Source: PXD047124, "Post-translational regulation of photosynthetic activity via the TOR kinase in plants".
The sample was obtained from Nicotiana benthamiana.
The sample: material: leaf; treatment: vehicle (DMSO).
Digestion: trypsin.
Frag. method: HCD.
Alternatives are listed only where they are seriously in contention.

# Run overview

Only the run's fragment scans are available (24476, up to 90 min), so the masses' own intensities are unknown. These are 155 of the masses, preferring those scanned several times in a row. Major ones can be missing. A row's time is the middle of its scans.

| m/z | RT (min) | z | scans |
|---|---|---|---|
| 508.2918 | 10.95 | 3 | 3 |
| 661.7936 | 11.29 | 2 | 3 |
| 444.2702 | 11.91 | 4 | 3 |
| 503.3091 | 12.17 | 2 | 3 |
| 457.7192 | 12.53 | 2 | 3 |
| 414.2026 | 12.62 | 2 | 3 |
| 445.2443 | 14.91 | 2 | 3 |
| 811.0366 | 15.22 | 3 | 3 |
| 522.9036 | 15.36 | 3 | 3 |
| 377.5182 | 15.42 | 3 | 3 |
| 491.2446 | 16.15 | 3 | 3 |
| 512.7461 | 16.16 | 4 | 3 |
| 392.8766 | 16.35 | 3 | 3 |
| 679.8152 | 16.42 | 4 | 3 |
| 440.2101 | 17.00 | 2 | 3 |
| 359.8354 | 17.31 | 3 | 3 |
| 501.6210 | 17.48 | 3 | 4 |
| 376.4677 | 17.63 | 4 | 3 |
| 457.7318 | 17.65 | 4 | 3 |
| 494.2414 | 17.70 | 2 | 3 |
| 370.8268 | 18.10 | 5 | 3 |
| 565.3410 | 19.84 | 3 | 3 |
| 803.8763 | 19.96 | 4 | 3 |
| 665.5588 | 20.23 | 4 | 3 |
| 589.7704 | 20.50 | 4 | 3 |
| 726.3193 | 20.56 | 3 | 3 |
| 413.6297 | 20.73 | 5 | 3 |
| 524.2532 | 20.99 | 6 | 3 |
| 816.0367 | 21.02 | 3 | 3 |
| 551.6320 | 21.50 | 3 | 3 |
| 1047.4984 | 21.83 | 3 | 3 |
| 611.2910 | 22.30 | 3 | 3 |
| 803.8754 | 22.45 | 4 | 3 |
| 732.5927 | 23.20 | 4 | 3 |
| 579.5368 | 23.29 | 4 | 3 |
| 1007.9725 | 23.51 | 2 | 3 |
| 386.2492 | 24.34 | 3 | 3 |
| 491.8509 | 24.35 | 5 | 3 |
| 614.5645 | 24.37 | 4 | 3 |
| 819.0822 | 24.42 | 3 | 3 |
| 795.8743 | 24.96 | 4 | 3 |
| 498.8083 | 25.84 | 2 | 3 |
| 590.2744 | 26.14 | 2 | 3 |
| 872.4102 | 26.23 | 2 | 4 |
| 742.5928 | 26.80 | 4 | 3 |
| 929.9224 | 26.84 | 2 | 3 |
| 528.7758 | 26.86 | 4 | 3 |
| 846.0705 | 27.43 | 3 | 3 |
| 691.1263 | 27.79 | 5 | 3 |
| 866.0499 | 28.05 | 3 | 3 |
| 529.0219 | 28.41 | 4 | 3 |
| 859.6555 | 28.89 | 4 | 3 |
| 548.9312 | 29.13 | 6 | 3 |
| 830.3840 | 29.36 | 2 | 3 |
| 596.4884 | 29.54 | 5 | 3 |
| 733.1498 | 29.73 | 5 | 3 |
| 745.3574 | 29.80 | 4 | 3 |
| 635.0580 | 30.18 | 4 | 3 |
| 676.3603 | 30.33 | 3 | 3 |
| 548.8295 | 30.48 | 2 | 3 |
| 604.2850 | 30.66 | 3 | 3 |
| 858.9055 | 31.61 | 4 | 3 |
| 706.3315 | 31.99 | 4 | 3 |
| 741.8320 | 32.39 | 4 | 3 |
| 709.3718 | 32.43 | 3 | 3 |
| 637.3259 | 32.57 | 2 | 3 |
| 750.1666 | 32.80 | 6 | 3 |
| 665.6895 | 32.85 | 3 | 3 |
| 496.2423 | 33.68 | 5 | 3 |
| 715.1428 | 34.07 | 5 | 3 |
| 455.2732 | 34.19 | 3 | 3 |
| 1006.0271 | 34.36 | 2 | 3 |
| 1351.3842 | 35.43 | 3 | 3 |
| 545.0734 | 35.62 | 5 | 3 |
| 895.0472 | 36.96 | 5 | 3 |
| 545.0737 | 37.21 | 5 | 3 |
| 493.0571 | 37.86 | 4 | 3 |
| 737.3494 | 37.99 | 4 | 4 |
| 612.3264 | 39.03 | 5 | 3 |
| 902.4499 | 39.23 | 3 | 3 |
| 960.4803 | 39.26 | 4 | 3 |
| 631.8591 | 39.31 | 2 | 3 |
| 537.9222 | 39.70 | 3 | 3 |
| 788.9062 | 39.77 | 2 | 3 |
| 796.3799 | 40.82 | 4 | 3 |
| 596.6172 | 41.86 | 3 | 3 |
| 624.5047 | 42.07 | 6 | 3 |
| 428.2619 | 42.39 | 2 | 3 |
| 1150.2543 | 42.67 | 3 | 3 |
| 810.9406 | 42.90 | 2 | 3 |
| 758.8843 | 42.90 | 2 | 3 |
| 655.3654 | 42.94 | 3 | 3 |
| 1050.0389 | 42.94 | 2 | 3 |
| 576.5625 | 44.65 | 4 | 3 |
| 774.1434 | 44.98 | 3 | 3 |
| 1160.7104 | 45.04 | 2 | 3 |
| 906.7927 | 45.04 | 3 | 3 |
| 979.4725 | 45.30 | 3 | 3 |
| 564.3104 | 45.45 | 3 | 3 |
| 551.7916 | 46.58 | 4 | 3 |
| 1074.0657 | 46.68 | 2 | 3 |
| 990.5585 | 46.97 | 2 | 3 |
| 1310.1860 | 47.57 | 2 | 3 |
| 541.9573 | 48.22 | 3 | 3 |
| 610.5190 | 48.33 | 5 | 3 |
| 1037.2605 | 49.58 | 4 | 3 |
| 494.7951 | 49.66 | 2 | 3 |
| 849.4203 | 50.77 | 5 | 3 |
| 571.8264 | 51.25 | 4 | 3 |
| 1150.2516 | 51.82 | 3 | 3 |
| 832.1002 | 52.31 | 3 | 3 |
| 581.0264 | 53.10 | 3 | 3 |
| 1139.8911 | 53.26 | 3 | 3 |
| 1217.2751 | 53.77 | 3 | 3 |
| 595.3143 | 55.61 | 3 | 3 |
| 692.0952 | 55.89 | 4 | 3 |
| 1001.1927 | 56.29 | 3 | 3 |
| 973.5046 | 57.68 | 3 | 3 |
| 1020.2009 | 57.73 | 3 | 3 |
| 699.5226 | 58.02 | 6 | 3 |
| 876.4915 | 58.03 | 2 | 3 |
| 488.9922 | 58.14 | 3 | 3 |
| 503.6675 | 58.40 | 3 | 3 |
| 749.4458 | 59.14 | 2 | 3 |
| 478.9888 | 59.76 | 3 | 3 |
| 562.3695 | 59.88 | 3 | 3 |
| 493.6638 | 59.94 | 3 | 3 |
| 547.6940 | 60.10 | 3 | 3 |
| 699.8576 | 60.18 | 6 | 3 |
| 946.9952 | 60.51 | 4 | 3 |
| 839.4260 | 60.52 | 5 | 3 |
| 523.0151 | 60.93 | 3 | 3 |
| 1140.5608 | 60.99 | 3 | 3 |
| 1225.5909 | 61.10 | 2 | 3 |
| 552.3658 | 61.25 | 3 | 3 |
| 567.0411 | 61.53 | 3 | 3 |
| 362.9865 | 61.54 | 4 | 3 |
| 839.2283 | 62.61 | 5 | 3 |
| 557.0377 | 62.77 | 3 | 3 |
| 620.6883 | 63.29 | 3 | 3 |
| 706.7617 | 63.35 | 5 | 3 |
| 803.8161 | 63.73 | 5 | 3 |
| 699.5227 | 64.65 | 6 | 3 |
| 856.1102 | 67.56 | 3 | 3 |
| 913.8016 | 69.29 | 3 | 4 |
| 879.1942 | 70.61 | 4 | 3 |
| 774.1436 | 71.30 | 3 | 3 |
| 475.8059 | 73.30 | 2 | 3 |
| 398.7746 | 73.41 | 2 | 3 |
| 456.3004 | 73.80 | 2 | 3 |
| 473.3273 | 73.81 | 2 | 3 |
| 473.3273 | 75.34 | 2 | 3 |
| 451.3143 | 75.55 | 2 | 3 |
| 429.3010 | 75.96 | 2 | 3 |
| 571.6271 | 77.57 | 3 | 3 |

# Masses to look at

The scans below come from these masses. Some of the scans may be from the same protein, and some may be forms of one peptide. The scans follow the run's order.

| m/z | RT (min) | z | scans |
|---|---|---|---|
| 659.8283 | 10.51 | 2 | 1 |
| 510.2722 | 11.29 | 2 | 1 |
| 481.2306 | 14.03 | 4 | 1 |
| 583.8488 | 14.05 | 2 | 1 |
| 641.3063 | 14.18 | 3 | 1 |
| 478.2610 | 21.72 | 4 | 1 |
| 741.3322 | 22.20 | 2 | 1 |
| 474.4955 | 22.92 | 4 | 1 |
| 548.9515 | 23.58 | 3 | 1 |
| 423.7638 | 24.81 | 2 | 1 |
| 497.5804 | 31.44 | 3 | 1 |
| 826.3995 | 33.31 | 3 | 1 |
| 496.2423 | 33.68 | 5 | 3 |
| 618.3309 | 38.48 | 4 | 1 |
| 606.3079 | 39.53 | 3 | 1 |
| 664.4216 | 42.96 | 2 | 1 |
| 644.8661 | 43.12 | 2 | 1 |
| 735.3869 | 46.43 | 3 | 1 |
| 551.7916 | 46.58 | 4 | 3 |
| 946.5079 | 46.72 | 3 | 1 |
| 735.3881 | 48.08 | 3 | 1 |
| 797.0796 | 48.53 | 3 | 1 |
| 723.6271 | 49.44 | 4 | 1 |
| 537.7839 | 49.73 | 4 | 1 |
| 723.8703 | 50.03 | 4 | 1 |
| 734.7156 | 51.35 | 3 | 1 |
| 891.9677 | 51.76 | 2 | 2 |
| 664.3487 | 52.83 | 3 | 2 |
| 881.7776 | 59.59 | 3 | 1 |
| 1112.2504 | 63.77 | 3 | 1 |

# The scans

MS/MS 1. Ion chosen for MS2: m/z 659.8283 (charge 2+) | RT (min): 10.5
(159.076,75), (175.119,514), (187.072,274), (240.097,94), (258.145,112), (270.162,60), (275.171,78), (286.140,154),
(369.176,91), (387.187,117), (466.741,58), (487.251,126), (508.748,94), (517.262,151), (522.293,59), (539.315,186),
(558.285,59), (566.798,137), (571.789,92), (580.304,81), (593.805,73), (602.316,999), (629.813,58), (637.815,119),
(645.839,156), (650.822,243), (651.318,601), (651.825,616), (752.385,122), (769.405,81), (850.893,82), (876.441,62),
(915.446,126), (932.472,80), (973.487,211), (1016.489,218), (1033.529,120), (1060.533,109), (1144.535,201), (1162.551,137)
Shortlist:
1. DAVTYTEHARR	0.99
From: Histone H4 (LOC104249611, A0A1U7Z0C3, Nicotiana sylvestris)
Explained peaks: 159.076 a2; 175.119 y1; 187.072 b2; 258.145 a3; 286.140 b3; 369.176 b4-H2O; 387.187 b4; 466.741 y7++; 508.748 y8-NH3++; 517.262 y8++; 522.293 y4-NH3; 539.315 y4; 558.285 y9-NH3++; 566.798 y9++; 593.805 y10-NH3++; 602.316 y10++; 650.822 precursor-H2O++; 651.318 precursor-NH3++; 651.825 precursor-NH3++ 13C; 752.385 y6-NH3; 769.405 y6; 915.446 y7-NH3; 932.472 y7; 1016.489 y8-NH3; 1033.529 y8; 1144.535 b10

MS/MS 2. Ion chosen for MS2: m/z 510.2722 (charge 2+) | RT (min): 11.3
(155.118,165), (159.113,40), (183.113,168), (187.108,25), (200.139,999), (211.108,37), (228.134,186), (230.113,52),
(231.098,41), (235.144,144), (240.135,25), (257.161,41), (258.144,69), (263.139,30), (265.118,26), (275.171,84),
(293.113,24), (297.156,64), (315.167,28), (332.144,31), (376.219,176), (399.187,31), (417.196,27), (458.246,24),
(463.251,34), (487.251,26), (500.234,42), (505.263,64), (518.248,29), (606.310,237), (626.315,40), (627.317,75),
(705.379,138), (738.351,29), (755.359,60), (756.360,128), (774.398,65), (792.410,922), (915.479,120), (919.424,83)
Shortlist:
1. NISVTETQK	0.99
From: Uncharacterized protein At2g34160-like (LOC104222383, A0A1U7VVT8, Nicotiana sylvestris)
Explained peaks: 159.113 SV-CO internal; 187.108 SV internal; 200.139 a2; 211.108 b2-NH3; 228.134 b2; 230.113 TQ internal; 231.098 TE internal; 257.161 y2-H2O; 258.144 y2-NH3; 275.171 y2; 297.156 b3-H2O; 315.167 b3; 332.144 TET internal; 376.219 y3; 417.196 SVTE internal; 487.251 y4-H2O; 505.263 y4; 606.310 y5; 626.315 b6-H2O; 705.379 y6; 774.398 y7-H2O; 792.410 y7

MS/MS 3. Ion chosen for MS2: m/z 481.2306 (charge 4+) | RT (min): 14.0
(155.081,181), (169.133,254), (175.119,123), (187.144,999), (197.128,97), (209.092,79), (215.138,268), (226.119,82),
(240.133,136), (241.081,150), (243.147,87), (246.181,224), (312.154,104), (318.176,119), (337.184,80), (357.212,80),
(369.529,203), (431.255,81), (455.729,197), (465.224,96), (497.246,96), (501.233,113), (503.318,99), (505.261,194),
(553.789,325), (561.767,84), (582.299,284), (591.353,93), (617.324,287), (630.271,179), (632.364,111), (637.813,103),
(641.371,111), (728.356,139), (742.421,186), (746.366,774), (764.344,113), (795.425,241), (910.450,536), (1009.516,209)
Shortlist:
1. NKEEEEGPVDYEKEVK	0.99
From: Abscisic stress-ripening protein 2 (LOC104229871, A0A1U7WUB5, Nicotiana sylvestris)
Explained peaks: 155.081 GP internal; 169.133 PV-CO internal; 197.128 PV internal; 226.119 b2-NH3; 243.147 b2; 246.181 y2; 312.154 PVD internal; 357.212 y3-H2O; 369.529 y9+++; 455.729 y7++; 501.233 b4; 503.318 y4; 505.261 y8++; 553.789 y9++; 582.299 y10++; 630.271 b5; 632.364 y5; 637.813 y11-H2O++; 795.425 y6; 910.450 y7; 1009.516 y8

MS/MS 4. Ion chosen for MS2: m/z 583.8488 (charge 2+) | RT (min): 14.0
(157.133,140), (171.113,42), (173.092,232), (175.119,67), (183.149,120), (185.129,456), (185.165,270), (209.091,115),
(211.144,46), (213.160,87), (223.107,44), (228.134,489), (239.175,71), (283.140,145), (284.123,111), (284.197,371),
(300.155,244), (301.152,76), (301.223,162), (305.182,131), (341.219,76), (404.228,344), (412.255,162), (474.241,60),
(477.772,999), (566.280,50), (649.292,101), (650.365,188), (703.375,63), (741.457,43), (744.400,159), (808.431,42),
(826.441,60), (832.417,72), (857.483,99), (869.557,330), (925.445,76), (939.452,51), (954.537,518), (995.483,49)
Shortlist:
1. LVPIARPDTGK	0.65
From: Protein argonaute 2 (LOC104231256, A0A1U7WV82, Nicotiana sylvestris), if the peptide is right
Explained peaks: 185.165 a2; 213.160 b2; 305.182 y3; 477.772 y9++; 650.365 PIARPD internal; 744.400 y7; 857.483 y8; 954.537 y9

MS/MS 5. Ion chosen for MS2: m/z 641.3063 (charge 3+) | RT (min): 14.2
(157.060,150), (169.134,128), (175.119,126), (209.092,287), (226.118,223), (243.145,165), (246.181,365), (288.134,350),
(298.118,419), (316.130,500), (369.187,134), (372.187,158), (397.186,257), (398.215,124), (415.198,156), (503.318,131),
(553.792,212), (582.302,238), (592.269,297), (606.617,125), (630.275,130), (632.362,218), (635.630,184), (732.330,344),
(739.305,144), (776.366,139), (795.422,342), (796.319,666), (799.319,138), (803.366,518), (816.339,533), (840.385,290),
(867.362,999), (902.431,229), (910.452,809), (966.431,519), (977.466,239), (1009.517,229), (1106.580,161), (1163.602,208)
Same neutral mass as scan 3, at another charge and at about the same time. Recurring here: scan 3's y2, y4, y5, y6, y7, y8, y9++ and y10++.
Shortlist:
1. NKEEEEGPVDYEKEVK	0.99
From: Abscisic stress-ripening protein 2 (LOC104229871, A0A1U7WUB5, Nicotiana sylvestris)
Explained peaks: 226.118 b2-NH3; 243.145 b2; 246.181 y2; 372.187 b3; 398.215 y6++; 503.318 y4; 553.792 y9++; 582.302 y10++; 630.275 b5; 632.362 y5; 635.630 precursor-NH3+++; 795.422 y6; 799.319 b7-NH3; 816.339 b7; 840.385 y14++; 910.452 y7; 1009.517 y8; 1106.580 y9; 1163.602 y10

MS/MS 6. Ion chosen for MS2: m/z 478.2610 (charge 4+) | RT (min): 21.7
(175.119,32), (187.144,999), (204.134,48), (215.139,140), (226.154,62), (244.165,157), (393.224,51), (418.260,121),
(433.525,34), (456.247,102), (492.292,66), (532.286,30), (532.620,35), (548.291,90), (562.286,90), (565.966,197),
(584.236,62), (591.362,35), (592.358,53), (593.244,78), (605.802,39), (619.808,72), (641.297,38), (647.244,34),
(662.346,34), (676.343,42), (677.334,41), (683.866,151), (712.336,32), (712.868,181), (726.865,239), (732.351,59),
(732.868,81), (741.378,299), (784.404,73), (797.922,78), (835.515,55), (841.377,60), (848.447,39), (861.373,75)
Shortlist:
1. TLTIDMRDEPGARPIPK	0.90
From: Uncharacterized protein At2g34160-like (LOC104222383, A0A1U7VVT8, Nicotiana sylvestris)
Explained peaks: 187.144 a2; 215.139 b2; 226.154 y2-H2O; 244.165 y2; 418.260 y8++; 456.247 y12+++; 532.286 y14+++; 532.620 y14+++ 13C; 565.966 y15+++; 592.358 PGARPI internal; 683.866 y12++; 732.868 y13-NH3++; 741.378 y13++; 797.922 y14++; 835.515 y8; 848.447 y15++

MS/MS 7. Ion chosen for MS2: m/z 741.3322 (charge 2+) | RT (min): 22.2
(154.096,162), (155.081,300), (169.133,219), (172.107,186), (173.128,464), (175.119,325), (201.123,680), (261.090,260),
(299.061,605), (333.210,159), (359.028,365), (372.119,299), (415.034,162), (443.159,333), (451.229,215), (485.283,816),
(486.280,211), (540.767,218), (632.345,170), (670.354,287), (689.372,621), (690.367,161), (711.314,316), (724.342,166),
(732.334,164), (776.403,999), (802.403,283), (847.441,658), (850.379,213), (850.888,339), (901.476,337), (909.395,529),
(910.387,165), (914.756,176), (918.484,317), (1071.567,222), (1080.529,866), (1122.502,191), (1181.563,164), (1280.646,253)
Shortlist:
1. MEVNVSYEPEER	0.90
From: Nuclear pore complex protein gp210a (Nbgp210a, W6JLF3, Nicotiana benthamiana)
Explained peaks: 175.119 y1; 261.090 b2; 732.334 precursor-H2O++; 909.395 y7; 1122.502 y9

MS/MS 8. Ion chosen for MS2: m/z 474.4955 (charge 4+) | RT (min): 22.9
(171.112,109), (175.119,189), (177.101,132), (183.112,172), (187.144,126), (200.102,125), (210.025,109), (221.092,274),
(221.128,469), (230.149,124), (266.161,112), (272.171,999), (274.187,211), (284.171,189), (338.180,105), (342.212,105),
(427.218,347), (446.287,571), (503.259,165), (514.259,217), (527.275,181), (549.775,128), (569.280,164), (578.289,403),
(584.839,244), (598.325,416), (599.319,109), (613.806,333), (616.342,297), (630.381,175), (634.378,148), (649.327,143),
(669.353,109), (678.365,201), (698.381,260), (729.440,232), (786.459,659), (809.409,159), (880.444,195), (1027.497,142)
Shortlist:
1. VGELGAAAAGAFAMHEKHK	0.99
From: Abscisic stress-ripening protein 2 (LOC104229871, A0A1U7WUB5, Nicotiana sylvestris)
Explained peaks: 200.102 GAA internal; 266.161 y2-H2O; 284.171 y2; 514.259 y8++; 527.275 b6; 549.775 y9++; 569.280 y10-H2O++; 578.289 y10++; 598.325 b7; 613.806 y11++; 649.327 y12++; 669.353 b8; 678.365 y5; 809.409 y6; 880.444 y7; 1027.497 y8

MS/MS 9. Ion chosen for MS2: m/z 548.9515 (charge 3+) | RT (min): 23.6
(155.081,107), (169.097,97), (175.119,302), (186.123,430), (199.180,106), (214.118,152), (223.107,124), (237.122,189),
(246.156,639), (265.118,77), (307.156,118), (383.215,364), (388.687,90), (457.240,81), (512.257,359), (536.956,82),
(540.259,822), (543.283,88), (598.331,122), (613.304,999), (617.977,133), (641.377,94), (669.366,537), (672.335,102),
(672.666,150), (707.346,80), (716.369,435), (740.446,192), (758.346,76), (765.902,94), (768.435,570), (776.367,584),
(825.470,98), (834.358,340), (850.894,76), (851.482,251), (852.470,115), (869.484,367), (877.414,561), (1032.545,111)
Shortlist:
1. NVIRDAVTYTEHAR	0.99
From: Histone H4 (LOC104249611, A0A1U7Z0C3, Nicotiana sylvestris)
Explained peaks: 175.119 y1; 186.123 a2; 214.118 b2; 237.122 TY-CO internal; 246.156 y2; 265.118 TY internal; 307.156 y5++; 383.215 y3; 388.687 y6++; 512.257 y4; 598.331 b5; 613.304 y5; 669.366 b6; 716.369 y12++; 765.902 y13++; 768.435 b7; 776.367 y6; 869.484 b8; 877.414 y7; 1032.545 b9

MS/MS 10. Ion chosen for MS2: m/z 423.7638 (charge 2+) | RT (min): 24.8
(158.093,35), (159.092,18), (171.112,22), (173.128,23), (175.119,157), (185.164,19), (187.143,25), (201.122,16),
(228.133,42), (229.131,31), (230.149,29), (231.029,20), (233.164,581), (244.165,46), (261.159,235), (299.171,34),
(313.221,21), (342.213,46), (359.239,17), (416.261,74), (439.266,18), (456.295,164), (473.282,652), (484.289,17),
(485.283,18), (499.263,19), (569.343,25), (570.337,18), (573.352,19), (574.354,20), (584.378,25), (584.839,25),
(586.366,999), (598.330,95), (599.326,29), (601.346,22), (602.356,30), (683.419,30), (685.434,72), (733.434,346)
Shortlist:
1. IFIGGLAR	0.99
From: Heterogeneous nuclear ribonucleoprotein 1 (LOC104222707, A0A1U7VWW5, Nicotiana sylvestris)
Explained peaks: 158.093 y1-NH3; 171.112 IG internal; 175.119 y1; 228.133 IGG internal; 229.131 y2-NH3; 233.164 a2; 261.159 b2; 299.171 GGLA internal; 342.213 y3-NH3; 359.239 y3; 416.261 y4; 473.282 y5; 569.343 y6-NH3; 586.366 y6; 733.434 y7
Another precursor seems to contribute: VLRDNIQGITKPAIR [z=4] - 456.295 y4; 484.289 b4; 598.330 b5; 685.434 y6

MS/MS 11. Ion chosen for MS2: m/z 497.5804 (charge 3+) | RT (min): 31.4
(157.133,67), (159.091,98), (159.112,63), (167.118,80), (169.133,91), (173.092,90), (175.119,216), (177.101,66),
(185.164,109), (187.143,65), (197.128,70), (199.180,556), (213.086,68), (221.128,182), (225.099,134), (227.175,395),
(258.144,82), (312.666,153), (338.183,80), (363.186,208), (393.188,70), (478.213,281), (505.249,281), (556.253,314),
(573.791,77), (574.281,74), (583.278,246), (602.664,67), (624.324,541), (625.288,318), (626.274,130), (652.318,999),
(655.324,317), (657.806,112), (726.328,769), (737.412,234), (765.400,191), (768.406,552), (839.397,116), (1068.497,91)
Shortlist:
1. SRGFGFITFDSEK	0.99
From: Heterogeneous nuclear ribonucleoprotein 1 (LOC104222707, A0A1U7VWW5, Nicotiana sylvestris)
Explained peaks: 173.092 y3-H2O++; 258.144 y2-H2O; 363.186 y3; 478.213 y4; 505.249 b5; 624.324 a6; 652.318 b6; 726.328 y6; 765.400 b7

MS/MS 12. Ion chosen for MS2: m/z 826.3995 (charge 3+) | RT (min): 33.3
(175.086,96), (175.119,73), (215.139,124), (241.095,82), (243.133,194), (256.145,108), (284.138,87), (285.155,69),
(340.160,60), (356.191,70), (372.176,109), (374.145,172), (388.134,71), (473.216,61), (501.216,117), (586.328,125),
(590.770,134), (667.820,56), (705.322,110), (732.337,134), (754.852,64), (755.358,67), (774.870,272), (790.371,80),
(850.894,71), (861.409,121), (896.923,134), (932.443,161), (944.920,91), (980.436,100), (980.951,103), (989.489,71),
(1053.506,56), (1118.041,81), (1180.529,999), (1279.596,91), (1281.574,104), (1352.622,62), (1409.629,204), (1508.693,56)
Shortlist:
1. IEEEIAAAAAVGAGGFAFHEHHDK	0.90
From: Abscisic stress-ripening protein 2 (LOC104229871, A0A1U7WUB5, Nicotiana sylvestris)
Explained peaks: 215.139 a2; 243.133 b2; 285.155 AAAA internal; 372.176 b3; 388.134 EEE internal; 501.216 b4; 705.322 y13++; 754.852 y14++; 755.358 y14++ 13C; 790.371 y15++; 861.409 y17++; 896.923 y18++; 932.443 y19++; 1053.506 y21++; 1118.041 y22++; 1281.574 y11; 1352.622 y12; 1409.629 y13; 1508.693 y14

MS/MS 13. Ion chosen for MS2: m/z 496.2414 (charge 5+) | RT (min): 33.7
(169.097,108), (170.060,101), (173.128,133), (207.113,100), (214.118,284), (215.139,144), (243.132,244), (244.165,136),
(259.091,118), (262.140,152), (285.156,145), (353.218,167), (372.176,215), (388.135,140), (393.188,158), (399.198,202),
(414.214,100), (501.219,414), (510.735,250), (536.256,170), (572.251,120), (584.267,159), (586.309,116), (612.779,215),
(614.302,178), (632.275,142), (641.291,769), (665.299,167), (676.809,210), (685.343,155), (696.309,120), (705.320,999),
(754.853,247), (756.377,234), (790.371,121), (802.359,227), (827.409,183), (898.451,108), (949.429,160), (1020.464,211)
Same neutral mass as scan 12, at another charge and at about the same time. The peaks in common include that scan's b2, b3, b4, y13++, y14++ and y15++.
Shortlist:
1. IEEEIAAAAAVGAGGFAFHEHHDK	0.99
From: Abscisic stress-ripening protein 2 (LOC104229871, A0A1U7WUB5, Nicotiana sylvestris)
Explained peaks: 214.118 AAA internal; 215.139 a2; 243.132 b2; 259.091 EE internal; 262.140 y2; 285.156 AAAA internal; 372.176 b3; 388.135 EEE internal; 399.198 y3; 501.219 b4; 510.735 y8++; 536.256 y4; 584.267 y9++; 586.309 a5; 612.779 y10++; 614.302 b5; 641.291 y11++; 665.299 y5; 676.809 y12++; 685.343 b6; 696.309 y13-H2O++; 705.320 y13++; 754.853 y14++; 756.377 b7; 790.371 y15++; 802.359 y6; 827.409 b8; 898.451 b9; 949.429 y7; 1020.464 y8

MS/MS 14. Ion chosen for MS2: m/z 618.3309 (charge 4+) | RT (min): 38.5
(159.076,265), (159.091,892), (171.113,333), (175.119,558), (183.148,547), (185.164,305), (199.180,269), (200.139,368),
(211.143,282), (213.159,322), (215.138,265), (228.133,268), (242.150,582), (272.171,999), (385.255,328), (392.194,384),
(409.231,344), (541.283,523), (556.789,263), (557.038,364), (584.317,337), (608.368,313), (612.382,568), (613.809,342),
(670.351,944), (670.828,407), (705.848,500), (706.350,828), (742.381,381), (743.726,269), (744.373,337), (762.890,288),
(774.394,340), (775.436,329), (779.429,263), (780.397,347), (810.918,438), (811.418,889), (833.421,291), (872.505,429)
Shortlist:
1. IQITDAEKERWEVPYNLLPR	0.90
From: Alpha-xylosidase 1 (LOC107771561, A0A1S3Y2L8, Nicotiana tabacum)
Explained peaks: 159.091 imm(W); 175.119 y1; 242.150 b2; 272.171 y2; 385.255 y3; 612.382 y5; 743.726 y18+++; 872.505 y7

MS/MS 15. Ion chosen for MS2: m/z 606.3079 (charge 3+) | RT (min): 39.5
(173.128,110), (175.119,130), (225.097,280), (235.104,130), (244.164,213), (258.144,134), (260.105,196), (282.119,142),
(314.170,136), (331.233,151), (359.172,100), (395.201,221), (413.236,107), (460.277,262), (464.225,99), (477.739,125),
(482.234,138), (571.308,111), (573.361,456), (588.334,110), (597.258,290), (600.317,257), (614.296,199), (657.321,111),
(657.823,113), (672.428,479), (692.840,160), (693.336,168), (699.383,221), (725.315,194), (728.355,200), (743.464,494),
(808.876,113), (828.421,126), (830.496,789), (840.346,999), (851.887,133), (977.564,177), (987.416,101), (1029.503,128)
Shortlist:
1. SHGLSDQDFSAVIEALK	0.99
From: Glyoxylate/succinic semialdehyde reductase 2, chloroplastic isoform X1 (LOC104239530, A0A1U7XNK1, Nicotiana sylvestris)
Explained peaks: 225.097 b2; 258.144 GLS internal; 282.119 b3; 314.170 IEA internal; 331.233 y3; 395.201 b4; 413.236 AVIE internal; 460.277 y4; 464.225 b5-H2O; 482.234 b5; 573.361 y5; 597.258 b6; 672.428 y6; 725.315 b7; 743.464 y7; 830.496 y8; 840.346 b8; 977.564 y9; 987.416 b9

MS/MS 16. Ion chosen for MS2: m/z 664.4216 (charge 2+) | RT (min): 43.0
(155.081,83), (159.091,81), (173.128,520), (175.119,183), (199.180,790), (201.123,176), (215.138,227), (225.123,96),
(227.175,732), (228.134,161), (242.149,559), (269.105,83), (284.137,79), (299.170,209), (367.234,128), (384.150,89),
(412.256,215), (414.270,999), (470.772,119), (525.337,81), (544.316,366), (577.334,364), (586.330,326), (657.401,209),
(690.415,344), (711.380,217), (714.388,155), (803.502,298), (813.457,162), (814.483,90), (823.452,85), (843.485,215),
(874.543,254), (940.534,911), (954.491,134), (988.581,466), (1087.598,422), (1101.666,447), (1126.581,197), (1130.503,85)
Shortlist:
1. ILLNALLYPGIK	0.99
From: Uncharacterized protein LOC104234987 isoform X1 (LOC104234987, A0A1U7X4C5, Nicotiana sylvestris)
Explained peaks: 155.081 PG internal; 199.180 a2; 227.175 b2; 228.134 LN internal; 299.170 LNA internal; 412.256 LLNA internal; 414.270 y4; 525.337 b5; 577.334 y5; 690.415 y6; 803.502 y7; 874.543 y8; 988.581 y9; 1101.666 y10
Another precursor seems to contribute: LQFPWIGVVNR [z=2] - 175.119 y1; 242.149 b2; 544.316 y5; 657.401 y6; 843.485 y7; 940.534 y8; 1087.598 y9

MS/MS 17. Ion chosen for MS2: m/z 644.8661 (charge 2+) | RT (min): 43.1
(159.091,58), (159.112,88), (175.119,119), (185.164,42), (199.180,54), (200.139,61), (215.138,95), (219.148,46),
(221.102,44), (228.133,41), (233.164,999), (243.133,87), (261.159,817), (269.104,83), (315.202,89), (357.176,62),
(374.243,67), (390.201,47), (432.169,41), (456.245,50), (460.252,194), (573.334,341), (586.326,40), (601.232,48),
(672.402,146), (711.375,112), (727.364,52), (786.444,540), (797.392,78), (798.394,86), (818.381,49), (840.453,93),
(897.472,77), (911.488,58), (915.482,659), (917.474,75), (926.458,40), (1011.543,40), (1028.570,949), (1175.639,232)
Shortlist:
1. IFLENVIRDAV	0.99
From: Histone H4 (LOC104249611, A0A1U7Z0C3, Nicotiana sylvestris)
Explained peaks: 215.138 LE-CO internal; 233.164 a2; 243.133 LE internal; 261.159 b2; 357.176 LEN internal; 374.243 b3; 390.201 FLE internal; 456.245 LENV internal; 460.252 y4; 573.334 y5; 586.326 b10++; 672.402 y6; 786.444 y7; 897.472 y8-H2O; 915.482 y8; 1011.543 y9-NH3; 1028.570 y9; 1175.639 y10

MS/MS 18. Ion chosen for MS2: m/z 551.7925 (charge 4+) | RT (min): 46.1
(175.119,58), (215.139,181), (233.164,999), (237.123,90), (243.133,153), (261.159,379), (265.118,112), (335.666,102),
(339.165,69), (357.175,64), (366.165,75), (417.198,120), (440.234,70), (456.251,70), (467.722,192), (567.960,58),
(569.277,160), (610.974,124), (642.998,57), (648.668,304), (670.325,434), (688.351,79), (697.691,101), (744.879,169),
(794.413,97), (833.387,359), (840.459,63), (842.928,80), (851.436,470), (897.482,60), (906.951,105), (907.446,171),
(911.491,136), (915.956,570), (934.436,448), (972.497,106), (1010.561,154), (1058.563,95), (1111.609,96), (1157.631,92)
Shortlist:
1. IFLENVIRDAVTYTEH(+57.02)AR	0.70
From: Histone H4 (LOC104249611, A0A1U7Z0C3, Nicotiana sylvestris), if the peptide is right
Explained peaks: 175.119 y1; 215.139 LE-CO internal; 233.164 a2; 237.123 TY-CO internal; 243.133 LE internal; 261.159 b2; 265.118 TY internal; 335.666 y5++; 339.165 LEN-H2O internal; 357.175 LEN internal; 366.165 TYT internal; 417.198 y6++; 440.234 y3; 467.722 y7++; 567.960 y14+++; 569.277 y4; 610.974 y15+++; 648.668 y16+++; 670.325 y5; 697.691 y17+++; 744.879 y12++; 794.413 y13++; 833.387 y6; 842.928 y14-NH3++; 851.436 y14++; 906.951 y15-H2O++; 907.446 y15-NH3++; 915.956 y15++; 934.436 y7; 972.497 y16++

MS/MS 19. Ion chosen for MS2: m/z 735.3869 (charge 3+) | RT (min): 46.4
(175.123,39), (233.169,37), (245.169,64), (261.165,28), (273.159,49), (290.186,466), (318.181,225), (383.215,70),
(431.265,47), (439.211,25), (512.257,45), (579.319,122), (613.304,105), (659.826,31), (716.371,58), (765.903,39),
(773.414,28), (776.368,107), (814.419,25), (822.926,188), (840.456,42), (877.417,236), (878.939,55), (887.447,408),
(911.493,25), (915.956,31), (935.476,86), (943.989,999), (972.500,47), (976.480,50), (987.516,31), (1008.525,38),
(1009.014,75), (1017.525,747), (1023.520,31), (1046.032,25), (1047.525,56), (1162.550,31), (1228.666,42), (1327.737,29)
Against scan 9, this peptide measures about 559.31 Da heavier. Shared peaks include that scan's y3, y4, y5, y6, y7, y12++ and y13++. Shifted by that mass: scan 9's b2 to 773.414 (b6 here), b6 to 1228.666 (b10 here), b7 to 1327.737 (b11 here).
Shortlist:
1. (+57.02)-IFLENVIRDAVTYTEHAR	0.70
From: Histone H4 (LOC104249611, A0A1U7Z0C3, Nicotiana sylvestris), if the peptide is right
Explained peaks: 290.186 a2; 318.181 b2; 383.215 y3; 431.265 b3; 439.211 y7++; 512.257 y4; 579.319 b9++; 613.304 y5; 659.826 y11++; 716.371 y12++; 765.903 y13++; 773.414 b6; 776.368 y6; 814.419 y14-NH3++; 822.926 y14++; 877.417 y7; 878.939 y15-NH3++; 887.447 y15++; 935.476 y16-NH3++; 943.989 y16++; 976.480 y8; 1008.525 y17-H2O++; 1009.014 y17-NH3++; 1017.525 y17++; 1047.525 y9; 1162.550 y10; 1228.666 b10; 1327.737 b11

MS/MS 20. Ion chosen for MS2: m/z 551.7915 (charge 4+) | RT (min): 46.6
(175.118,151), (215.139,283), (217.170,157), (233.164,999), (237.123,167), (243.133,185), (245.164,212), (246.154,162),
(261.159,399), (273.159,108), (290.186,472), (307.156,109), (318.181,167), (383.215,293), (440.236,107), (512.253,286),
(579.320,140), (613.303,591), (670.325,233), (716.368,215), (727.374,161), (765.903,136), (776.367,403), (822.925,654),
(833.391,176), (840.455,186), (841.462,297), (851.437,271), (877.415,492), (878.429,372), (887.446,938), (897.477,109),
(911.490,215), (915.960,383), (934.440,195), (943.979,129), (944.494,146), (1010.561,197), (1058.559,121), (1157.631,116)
Compared with scan 9, the neutral mass is about 559.30 Da heavier. Shared peaks include that scan's y3, y4, y5, y5++, y6, y7, y12++ and y13++. Shifted by that mass: that scan's b5 to 1157.631 (b9 here).
Shortlist:
1. (+57.02)-IFLENVIRDAVTYTEHAR	0.50
2. IFLE(+57.02)NVIRDAVTYTEHAR	0.10
From: Histone H4 (LOC104249611, A0A1U7Z0C3, Nicotiana sylvestris), if the peptide is right
Explained peaks for the first candidate: 175.118 y1; 215.139 LE-CO internal; 233.164 FL-CO internal; 243.133 LE internal; 246.154 y2; 261.159 FL internal; 290.186 a2; 307.156 y5++; 318.181 b2; 383.215 y3; 512.253 y4; 579.320 b9++; 613.303 y5; 716.368 y12++; 765.903 y13++; 776.367 y6; 822.925 y14++; 877.415 y7; 878.429 y15-H2O++; 887.446 y15++; 943.979 y16++; 1157.631 b9

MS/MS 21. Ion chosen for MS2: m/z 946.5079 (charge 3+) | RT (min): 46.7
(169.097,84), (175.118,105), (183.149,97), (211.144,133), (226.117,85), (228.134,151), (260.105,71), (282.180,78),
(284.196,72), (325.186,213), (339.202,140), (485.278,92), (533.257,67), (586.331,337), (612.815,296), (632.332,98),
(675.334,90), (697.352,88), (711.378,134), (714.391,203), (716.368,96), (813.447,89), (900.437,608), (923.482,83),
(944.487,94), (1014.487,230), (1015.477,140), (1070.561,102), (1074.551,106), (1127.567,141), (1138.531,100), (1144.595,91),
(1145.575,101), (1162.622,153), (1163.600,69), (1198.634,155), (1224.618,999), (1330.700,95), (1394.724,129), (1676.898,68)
Shortlist:
1. GSVGYVLNSTLAPALGLPLNPQAAAEGEK	0.90
From: glutathione transferase (LOC104242772, A0A1U7YBI6, Nicotiana sylvestris)
Explained peaks: 169.097 AP internal; 183.149 LP-CO internal; 211.144 LP internal; 226.117 b3-H2O; 228.134 LN internal; 282.180 LAP internal; 284.196 LGL internal; 325.186 PLN internal; 339.202 PALG internal; 533.257 y5; 612.815 y12++; 675.334 y7; 900.437 y9; 1014.487 y10; 1074.551 b11-NH3; 1127.567 y11; 1144.595 b12-H2O; 1145.575 b12-NH3; 1162.622 b12; 1224.618 y12; 1330.700 b14; 1394.724 y14

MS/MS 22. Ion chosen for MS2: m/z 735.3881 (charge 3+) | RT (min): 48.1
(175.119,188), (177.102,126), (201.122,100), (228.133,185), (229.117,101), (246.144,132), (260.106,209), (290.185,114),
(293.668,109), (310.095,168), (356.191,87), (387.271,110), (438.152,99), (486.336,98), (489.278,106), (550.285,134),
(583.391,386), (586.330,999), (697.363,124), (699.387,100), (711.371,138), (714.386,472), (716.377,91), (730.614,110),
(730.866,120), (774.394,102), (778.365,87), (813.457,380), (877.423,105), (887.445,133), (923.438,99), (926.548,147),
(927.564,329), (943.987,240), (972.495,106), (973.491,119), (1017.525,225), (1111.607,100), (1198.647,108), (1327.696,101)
Shortlist: no confident match

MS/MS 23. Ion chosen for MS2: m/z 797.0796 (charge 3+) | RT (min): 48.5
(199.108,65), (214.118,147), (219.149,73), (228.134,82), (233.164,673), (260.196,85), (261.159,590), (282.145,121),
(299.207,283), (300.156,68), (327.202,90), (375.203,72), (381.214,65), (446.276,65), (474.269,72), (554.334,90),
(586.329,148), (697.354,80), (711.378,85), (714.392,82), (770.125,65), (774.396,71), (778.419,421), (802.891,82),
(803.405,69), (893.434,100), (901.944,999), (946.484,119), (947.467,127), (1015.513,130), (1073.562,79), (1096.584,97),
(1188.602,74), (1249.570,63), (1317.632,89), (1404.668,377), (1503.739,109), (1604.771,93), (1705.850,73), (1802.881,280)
Shortlist:
1. IFVGGIPTTVSEDEFKDFFLK	0.99
From: Heterogeneous nuclear ribonucleoprotein 1 (LOC104222707, A0A1U7VWW5, Nicotiana sylvestris)
Explained peaks: 199.108 PT internal; 214.118 VGG internal; 228.134 GGI internal; 233.164 a2; 260.196 y2; 261.159 b2; 282.145 PTT-H2O internal; 300.156 PTT internal; 327.202 VGGI internal; 446.276 a5; 474.269 b5; 554.334 y4; 802.891 y13++; 893.434 y15-NH3++; 901.944 y15++; 1015.513 y18++; 1073.562 y8; 1188.602 y9; 1317.632 y10; 1404.668 y11; 1503.739 y12; 1604.771 y13; 1705.850 y14; 1802.881 y15

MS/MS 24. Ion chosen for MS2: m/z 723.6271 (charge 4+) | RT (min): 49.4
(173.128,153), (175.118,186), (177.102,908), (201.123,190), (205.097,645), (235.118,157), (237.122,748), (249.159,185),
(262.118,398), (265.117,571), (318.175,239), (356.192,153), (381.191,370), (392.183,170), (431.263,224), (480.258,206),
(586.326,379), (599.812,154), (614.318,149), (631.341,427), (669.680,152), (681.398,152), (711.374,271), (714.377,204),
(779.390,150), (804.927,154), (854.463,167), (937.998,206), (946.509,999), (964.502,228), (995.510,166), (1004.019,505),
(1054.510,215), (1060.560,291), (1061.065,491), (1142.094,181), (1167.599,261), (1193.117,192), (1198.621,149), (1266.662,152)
Shortlist:
1. GFGFVTYLDPSVVDKVIEEDHIINGK	0.99
From: Heterogeneous nuclear ribonucleoprotein 1 (LOC104222707, A0A1U7VWW5, Nicotiana sylvestris)
Explained peaks: 173.128 VT-CO internal; 177.102 a2; 201.123 VT internal; 205.097 b2; 237.122 TY-CO internal; 262.118 b3; 265.117 TY internal; 318.175 y3; 392.183 YLD internal; 431.263 y4; 631.341 y17+++; 669.680 y18+++; 681.398 y6; 804.927 y14++; 854.463 y15++; 937.998 y17-NH3++; 946.509 y17++; 995.510 y18-NH3++; 1004.019 y18++; 1054.510 y9; 1060.560 y19++; 1061.065 y19++ 13C; 1142.094 y20++; 1167.599 y10; 1266.662 y11

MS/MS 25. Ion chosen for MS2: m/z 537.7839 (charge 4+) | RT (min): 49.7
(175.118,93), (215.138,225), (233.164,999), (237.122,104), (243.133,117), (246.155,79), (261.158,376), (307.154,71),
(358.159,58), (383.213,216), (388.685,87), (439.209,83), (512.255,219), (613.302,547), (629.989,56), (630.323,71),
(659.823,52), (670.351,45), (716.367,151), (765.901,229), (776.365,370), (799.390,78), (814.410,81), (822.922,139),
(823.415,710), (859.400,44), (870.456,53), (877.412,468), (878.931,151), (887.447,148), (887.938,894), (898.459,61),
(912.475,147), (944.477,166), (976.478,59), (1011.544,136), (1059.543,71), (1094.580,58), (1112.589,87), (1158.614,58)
Compared with scan 9, the neutral mass is about 503.27 Da heavier. Shared peaks include that scan's y4, y5, y5++, y6, y6++, y7, y12++ and y13++.
Shortlist:
1. IFLEN(+0.98)VIRDAVTYTEHAR	0.90
From: Histone H4 (LOC104249611, A0A1U7Z0C3, Nicotiana sylvestris)
Explained peaks: 175.118 y1; 215.138 LE-CO internal; 233.164 a2; 243.133 LE internal; 246.155 y2; 261.158 b2; 307.154 y5++; 358.159 LEN(+0.98) internal; 383.213 y3; 388.685 y6++; 439.209 y7++; 512.255 y4; 613.302 y5; 629.989 y16+++; 630.323 y16+++ 13C; 659.823 y11++; 716.367 y12++; 765.901 y13++; 776.365 y6; 814.410 y14-H2O++; 823.415 y14++; 859.400 y7-H2O; 877.412 y7; 878.931 y15-H2O++; 887.938 y15++; 944.477 y16++; 976.478 y8

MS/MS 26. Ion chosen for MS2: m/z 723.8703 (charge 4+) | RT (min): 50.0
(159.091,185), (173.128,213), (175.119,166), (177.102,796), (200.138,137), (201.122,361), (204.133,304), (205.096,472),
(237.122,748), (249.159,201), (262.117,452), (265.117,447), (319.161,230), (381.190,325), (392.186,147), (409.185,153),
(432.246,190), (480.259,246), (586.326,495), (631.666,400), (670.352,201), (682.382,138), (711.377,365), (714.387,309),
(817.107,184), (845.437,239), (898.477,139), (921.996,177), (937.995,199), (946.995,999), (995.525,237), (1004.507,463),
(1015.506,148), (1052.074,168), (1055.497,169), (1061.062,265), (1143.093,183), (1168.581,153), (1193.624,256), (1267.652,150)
Relative to scan 24, this peptide measures about 0.97 Da heavier. Shared peaks include that scan's b2 and b3. Moved by the same mass: that scan's y4 to 432.246, y6 to 682.382, y9 to 1055.497, y10 to 1168.581, y11 to 1267.652.
Shortlist:
1. GFGFVTYLDPSVVDKVIEEDHIIN(+0.98)GK	0.99
From: Heterogeneous nuclear ribonucleoprotein 1 (LOC104222707, A0A1U7VWW5, Nicotiana sylvestris)
Explained peaks: 173.128 VT-CO internal; 177.102 a2; 201.122 VT internal; 204.133 y2; 205.096 b2; 237.122 TY-CO internal; 262.117 b3; 265.117 TY internal; 319.161 y3; 381.190 a4; 409.185 b4; 432.246 y4; 631.666 y17+++; 682.382 y6; 898.477 y16++; 937.995 y17-H2O++; 946.995 y17++; 1004.507 y18++; 1055.497 y9; 1061.062 y19++; 1168.581 y10; 1267.652 y11

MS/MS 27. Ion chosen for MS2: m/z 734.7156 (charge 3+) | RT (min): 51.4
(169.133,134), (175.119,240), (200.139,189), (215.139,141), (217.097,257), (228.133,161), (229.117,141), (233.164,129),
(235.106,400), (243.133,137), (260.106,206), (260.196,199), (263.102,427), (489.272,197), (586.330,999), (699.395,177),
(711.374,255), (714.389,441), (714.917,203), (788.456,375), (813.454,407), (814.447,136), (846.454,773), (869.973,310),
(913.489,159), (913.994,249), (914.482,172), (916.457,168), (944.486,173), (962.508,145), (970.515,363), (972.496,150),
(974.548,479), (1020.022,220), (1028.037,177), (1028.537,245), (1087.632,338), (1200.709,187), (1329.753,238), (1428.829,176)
Shortlist:
1. FDNSYFLELLKGESEGLLK	0.90
From: L-ascorbate peroxidase 3, peroxisomal isoform X1 (LOC104249656, A0A1U7YMV1, Nicotiana sylvestris)
Explained peaks: 235.106 a2; 260.196 y2; 263.102 b2; 714.917 y13++; 788.456 y14++; 869.973 y15++; 913.489 y16++; 913.994 y16++ 13C; 970.515 y17++; 1020.022 b18-NH3++; 1028.037 y18++; 1028.537 b18++; 1428.829 y13

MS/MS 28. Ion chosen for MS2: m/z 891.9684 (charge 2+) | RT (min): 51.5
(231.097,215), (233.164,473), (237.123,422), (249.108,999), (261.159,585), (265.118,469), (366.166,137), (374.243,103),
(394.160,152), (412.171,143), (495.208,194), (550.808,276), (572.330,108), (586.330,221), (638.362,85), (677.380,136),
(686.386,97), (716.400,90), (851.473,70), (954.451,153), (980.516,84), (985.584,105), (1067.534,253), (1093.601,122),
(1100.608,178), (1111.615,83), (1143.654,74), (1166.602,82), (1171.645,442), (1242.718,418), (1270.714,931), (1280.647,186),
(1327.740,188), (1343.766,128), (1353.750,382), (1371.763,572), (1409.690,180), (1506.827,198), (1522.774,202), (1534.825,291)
Compared with scan 17, this peptide measures about 494.20 Da heavier. Recurring here: scan 17's b2, b3 and b10++. Moved by the same mass: scan 17's y4 to 954.451 (y8 here), y5 to 1067.534 (y9 here), y6 to 1166.602 (y10 here), y7 to 1280.647 (y11 here), y8 to 1409.690 (y12 here).
Shortlist:
1. IFLENVIRDAVTYTE	0.99
From: Histone H4 (LOC104249611, A0A1U7Z0C3, Nicotiana sylvestris)
Explained peaks: 231.097 y2-H2O; 233.164 a2; 237.123 TY-CO internal; 249.108 y2; 261.159 b2; 265.118 TY internal; 366.166 TYT internal; 374.243 b3; 394.160 y3-H2O; 412.171 y3; 495.208 y4-H2O; 550.808 b9++; 586.330 b10++; 677.380 b12-H2O++; 686.386 b12++; 716.400 b6; 954.451 y8; 985.584 b8; 1067.534 y9; 1100.608 b9; 1143.654 a10; 1166.602 y10; 1171.645 b10; 1242.718 a11; 1270.714 b11; 1280.647 y11; 1343.766 a12; 1353.750 b12-H2O; 1371.763 b12; 1409.690 y12; 1506.827 a13; 1522.774 y13; 1534.825 b13

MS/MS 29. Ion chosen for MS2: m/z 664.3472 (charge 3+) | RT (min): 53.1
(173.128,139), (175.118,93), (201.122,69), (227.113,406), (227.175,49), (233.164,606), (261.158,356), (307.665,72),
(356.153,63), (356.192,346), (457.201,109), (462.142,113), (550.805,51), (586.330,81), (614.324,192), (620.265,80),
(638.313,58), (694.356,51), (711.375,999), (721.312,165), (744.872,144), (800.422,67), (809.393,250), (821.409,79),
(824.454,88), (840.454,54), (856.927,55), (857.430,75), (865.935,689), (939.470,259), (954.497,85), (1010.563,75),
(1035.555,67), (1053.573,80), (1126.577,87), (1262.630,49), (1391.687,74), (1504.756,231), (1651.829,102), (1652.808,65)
Compared with scan 28, the neutral mass is about 208.10 Da heavier. Recurring here: scan 28's b2, b9++ and b10++. Shifted by that mass: that scan's y2 to 457.201 (y4 here), y3 to 620.265 (y5 here).
Shortlist:
1. IFLENVIRDAVTYTEHA	0.99
From: Histone H4 (LOC104249611, A0A1U7Z0C3, Nicotiana sylvestris)
Explained peaks: 173.128 VT-CO internal; 201.122 VT internal; 227.113 y2; 233.164 a2; 261.158 b2; 356.153 y3; 457.201 y4; 550.805 b9++; 586.330 b10++; 620.265 y5; 638.313 y11++; 721.312 y6; 744.872 y13++; 809.393 y14++; 856.927 y15-H2O++; 857.430 y15-H2O++ 13C; 865.935 y15++; 939.470 y16++

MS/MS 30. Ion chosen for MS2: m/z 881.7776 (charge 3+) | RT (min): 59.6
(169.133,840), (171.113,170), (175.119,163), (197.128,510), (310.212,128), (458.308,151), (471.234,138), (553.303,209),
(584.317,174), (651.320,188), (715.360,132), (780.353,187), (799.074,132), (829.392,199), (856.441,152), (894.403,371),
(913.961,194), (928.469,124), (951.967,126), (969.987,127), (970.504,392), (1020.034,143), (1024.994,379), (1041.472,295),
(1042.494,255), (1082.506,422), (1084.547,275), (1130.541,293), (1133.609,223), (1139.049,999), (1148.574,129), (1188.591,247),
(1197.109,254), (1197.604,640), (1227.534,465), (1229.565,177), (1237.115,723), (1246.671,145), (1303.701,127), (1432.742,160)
Shortlist:
1. AVPVLDFLREYIGEFNENNFTR	0.99
From: Protein argonaute 2 (LOC104231256, A0A1U7WV82, Nicotiana sylvestris)
Explained peaks: 169.133 VP-CO internal; 171.113 b2; 175.119 y1; 197.128 VP internal; 310.212 PVL internal; 651.320 y5; 894.403 y7; 1024.994 y16++; 1041.472 y8; 1082.506 y17++; 1130.541 y18-NH3++; 1139.049 y18++; 1188.591 y19++; 1227.534 y10; 1237.115 y20++; 1303.701 b11

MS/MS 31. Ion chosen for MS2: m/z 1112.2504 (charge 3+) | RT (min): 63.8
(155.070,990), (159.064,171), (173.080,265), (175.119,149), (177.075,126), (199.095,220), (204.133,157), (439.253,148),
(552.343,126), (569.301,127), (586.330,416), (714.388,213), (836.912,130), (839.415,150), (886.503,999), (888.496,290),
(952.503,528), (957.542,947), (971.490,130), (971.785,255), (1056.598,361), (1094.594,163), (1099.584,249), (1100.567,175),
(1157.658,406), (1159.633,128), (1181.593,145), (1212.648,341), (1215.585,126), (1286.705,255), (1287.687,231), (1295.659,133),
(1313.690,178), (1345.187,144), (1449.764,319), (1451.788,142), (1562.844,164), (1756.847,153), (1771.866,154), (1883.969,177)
Shortlist:
1. KPAEDGQLIFLTAGDN(+0.98)VLYETVAPLLDIMGK picked at isotope +2	0.85
From: Glyoxylate/succinic semialdehyde reductase 2, chloroplastic isoform X1 (LOC104239530, A0A1U7XNK1, Nicotiana sylvestris)
Explained peaks: 204.133 y2; 439.253 PLLD internal; 839.415 b8; 886.503 y8; 952.503 b9; 957.542 y9; 1056.598 y10; 1099.584 b10; 1157.658 y11; 1212.648 b11; 1215.585 b23-NH3++; 1286.705 y12; 1313.690 b12; 1449.764 y13; 1562.844 y14; 1883.969 b18

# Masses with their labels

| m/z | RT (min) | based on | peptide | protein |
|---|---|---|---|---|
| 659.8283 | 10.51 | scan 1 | DAVTYTEHARR | Histone H4 (A0A1U7Z0C3) |
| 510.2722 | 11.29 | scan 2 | NISVTETQK | Uncharacterized protein At2g34160-like (A0A1U7VVT8) |
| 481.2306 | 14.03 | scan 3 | NKEEEEGPVDYEKEVK | Abscisic stress-ripening protein 2 (A0A1U7WUB5) |
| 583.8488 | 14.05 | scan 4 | LVPIARPDTGK (uncertain) | Protein argonaute 2 (A0A1U7WV82), if the peptide is right |
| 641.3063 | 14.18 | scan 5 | NKEEEEGPVDYEKEVK | Abscisic stress-ripening protein 2 (A0A1U7WUB5) |
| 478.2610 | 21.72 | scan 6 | TLTIDMRDEPGARPIPK | Uncharacterized protein At2g34160-like (A0A1U7VVT8) |
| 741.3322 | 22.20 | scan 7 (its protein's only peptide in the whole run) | MEVNVSYEPEER | Nbgp210a (rests on one peptide) |
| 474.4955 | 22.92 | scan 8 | VGELGAAAAGAFAMHEKHK | Abscisic stress-ripening protein 2 (A0A1U7WUB5) |
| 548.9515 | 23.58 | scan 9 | NVIRDAVTYTEHAR | Histone H4 (A0A1U7Z0C3) |
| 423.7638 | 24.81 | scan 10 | IFIGGLAR | Heterogeneous nuclear ribonucleoprotein 1 (A0A1U7VWW5) |
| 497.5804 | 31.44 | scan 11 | SRGFGFITFDSEK | Heterogeneous nuclear ribonucleoprotein 1 (A0A1U7VWW5) |
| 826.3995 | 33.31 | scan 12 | IEEEIAAAAAVGAGGFAFHEHHDK | Abscisic stress-ripening protein 2 (A0A1U7WUB5) |
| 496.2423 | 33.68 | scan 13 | IEEEIAAAAAVGAGGFAFHEHHDK | Abscisic stress-ripening protein 2 (A0A1U7WUB5) |
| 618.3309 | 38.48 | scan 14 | IQITDAEKERWEVPYNLLPR | Alpha-xylosidase 1 (A0A1S3Y2L8) |
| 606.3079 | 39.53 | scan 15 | SHGLSDQDFSAVIEALK | Glyoxylate/succinic semialdehyde reductase 2, chloroplastic isoform X1 (A0A1U7XNK1) |
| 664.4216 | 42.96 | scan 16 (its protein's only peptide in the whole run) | ILLNALLYPGIK | Uncharacterized protein LOC104234987 isoform X1 (A0A1U7X4C5) (rests on one peptide) |
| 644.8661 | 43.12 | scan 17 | IFLENVIRDAV | Histone H4 (A0A1U7Z0C3) |
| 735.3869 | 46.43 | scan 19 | (+57.02)-IFLENVIRDAVTYTEHAR (uncertain) | Histone H4 (A0A1U7Z0C3), if the peptide is right |
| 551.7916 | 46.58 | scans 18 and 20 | IFLENVIRDAVTYTEH(+57.02)AR (uncertain) | Histone H4 (A0A1U7Z0C3), if the peptide is right |
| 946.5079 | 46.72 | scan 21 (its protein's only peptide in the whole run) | GSVGYVLNSTLAPALGLPLNPQAAAEGEK | glutathione transferase (A0A1U7YBI6) (rests on one peptide) |
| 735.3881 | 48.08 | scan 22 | not assigned | - |
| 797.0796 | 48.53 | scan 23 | IFVGGIPTTVSEDEFKDFFLK | Heterogeneous nuclear ribonucleoprotein 1 (A0A1U7VWW5) |
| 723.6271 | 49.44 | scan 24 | GFGFVTYLDPSVVDKVIEEDHIINGK | Heterogeneous nuclear ribonucleoprotein 1 (A0A1U7VWW5) |
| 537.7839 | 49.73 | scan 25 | IFLEN(+0.98)VIRDAVTYTEHAR | Histone H4 (A0A1U7Z0C3) |
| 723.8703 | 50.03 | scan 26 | GFGFVTYLDPSVVDKVIEEDHIIN(+0.98)GK | Heterogeneous nuclear ribonucleoprotein 1 (A0A1U7VWW5) |
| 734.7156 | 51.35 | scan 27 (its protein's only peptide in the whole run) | FDNSYFLELLKGESEGLLK | L-ascorbate peroxidase 3, peroxisomal isoform X1 (A0A1U7YMV1) (rests on one peptide) |
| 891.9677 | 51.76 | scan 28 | IFLENVIRDAVTYTE | Histone H4 (A0A1U7Z0C3) |
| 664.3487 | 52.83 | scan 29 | IFLENVIRDAVTYTEHA | Histone H4 (A0A1U7Z0C3) |
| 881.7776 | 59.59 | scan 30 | AVPVLDFLREYIGEFNENNFTR | Protein argonaute 2 (A0A1U7WV82) |
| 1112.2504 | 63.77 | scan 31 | KPAEDGQLIFLTAGDN(+0.98)VLYETVAPLLDIMGK picked at isotope +2 | Glyoxylate/succinic semialdehyde reductase 2, chloroplastic isoform X1 (A0A1U7XNK1) |

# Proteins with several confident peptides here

- Scans 1, 9, 17, 25, 28 and 29: 6 peptides of Histone H4 (LOC104249611, A0A1U7Z0C3, Nicotiana sylvestris). These scans cover residues 61-79 of its 311 residues. Scans 18, 19 and 20 may belong here too.
- Scans 2 and 6: 2 peptides of Uncharacterized protein At2g34160-like (LOC104222383, A0A1U7VVT8, Nicotiana sylvestris). These scans cover residues 10-18 and 80-96 of its 127 residues.
- Scans 3, 5, 8, 12 and 13: 3 peptides of Abscisic stress-ripening protein 2 (LOC104229871, A0A1U7WUB5, Nicotiana sylvestris). These scans cover residues 14-29, 37-55 and 68-91 of its 110 residues.
- Scans 10, 11, 23, 24 and 26: 4 peptides of Heterogeneous nuclear ribonucleoprotein 1 (LOC104222707, A0A1U7VWW5, Nicotiana sylvestris). These scans cover residues 51-58, 91-116, 140-160 and 178-190 of its 381 residues.
- Scans 15 and 31: 2 peptides of Glyoxylate/succinic semialdehyde reductase 2, chloroplastic isoform X1 (LOC104239530, A0A1U7XNK1, Nicotiana sylvestris). These scans cover residues 210-240 and 354-370 of its 377 residues.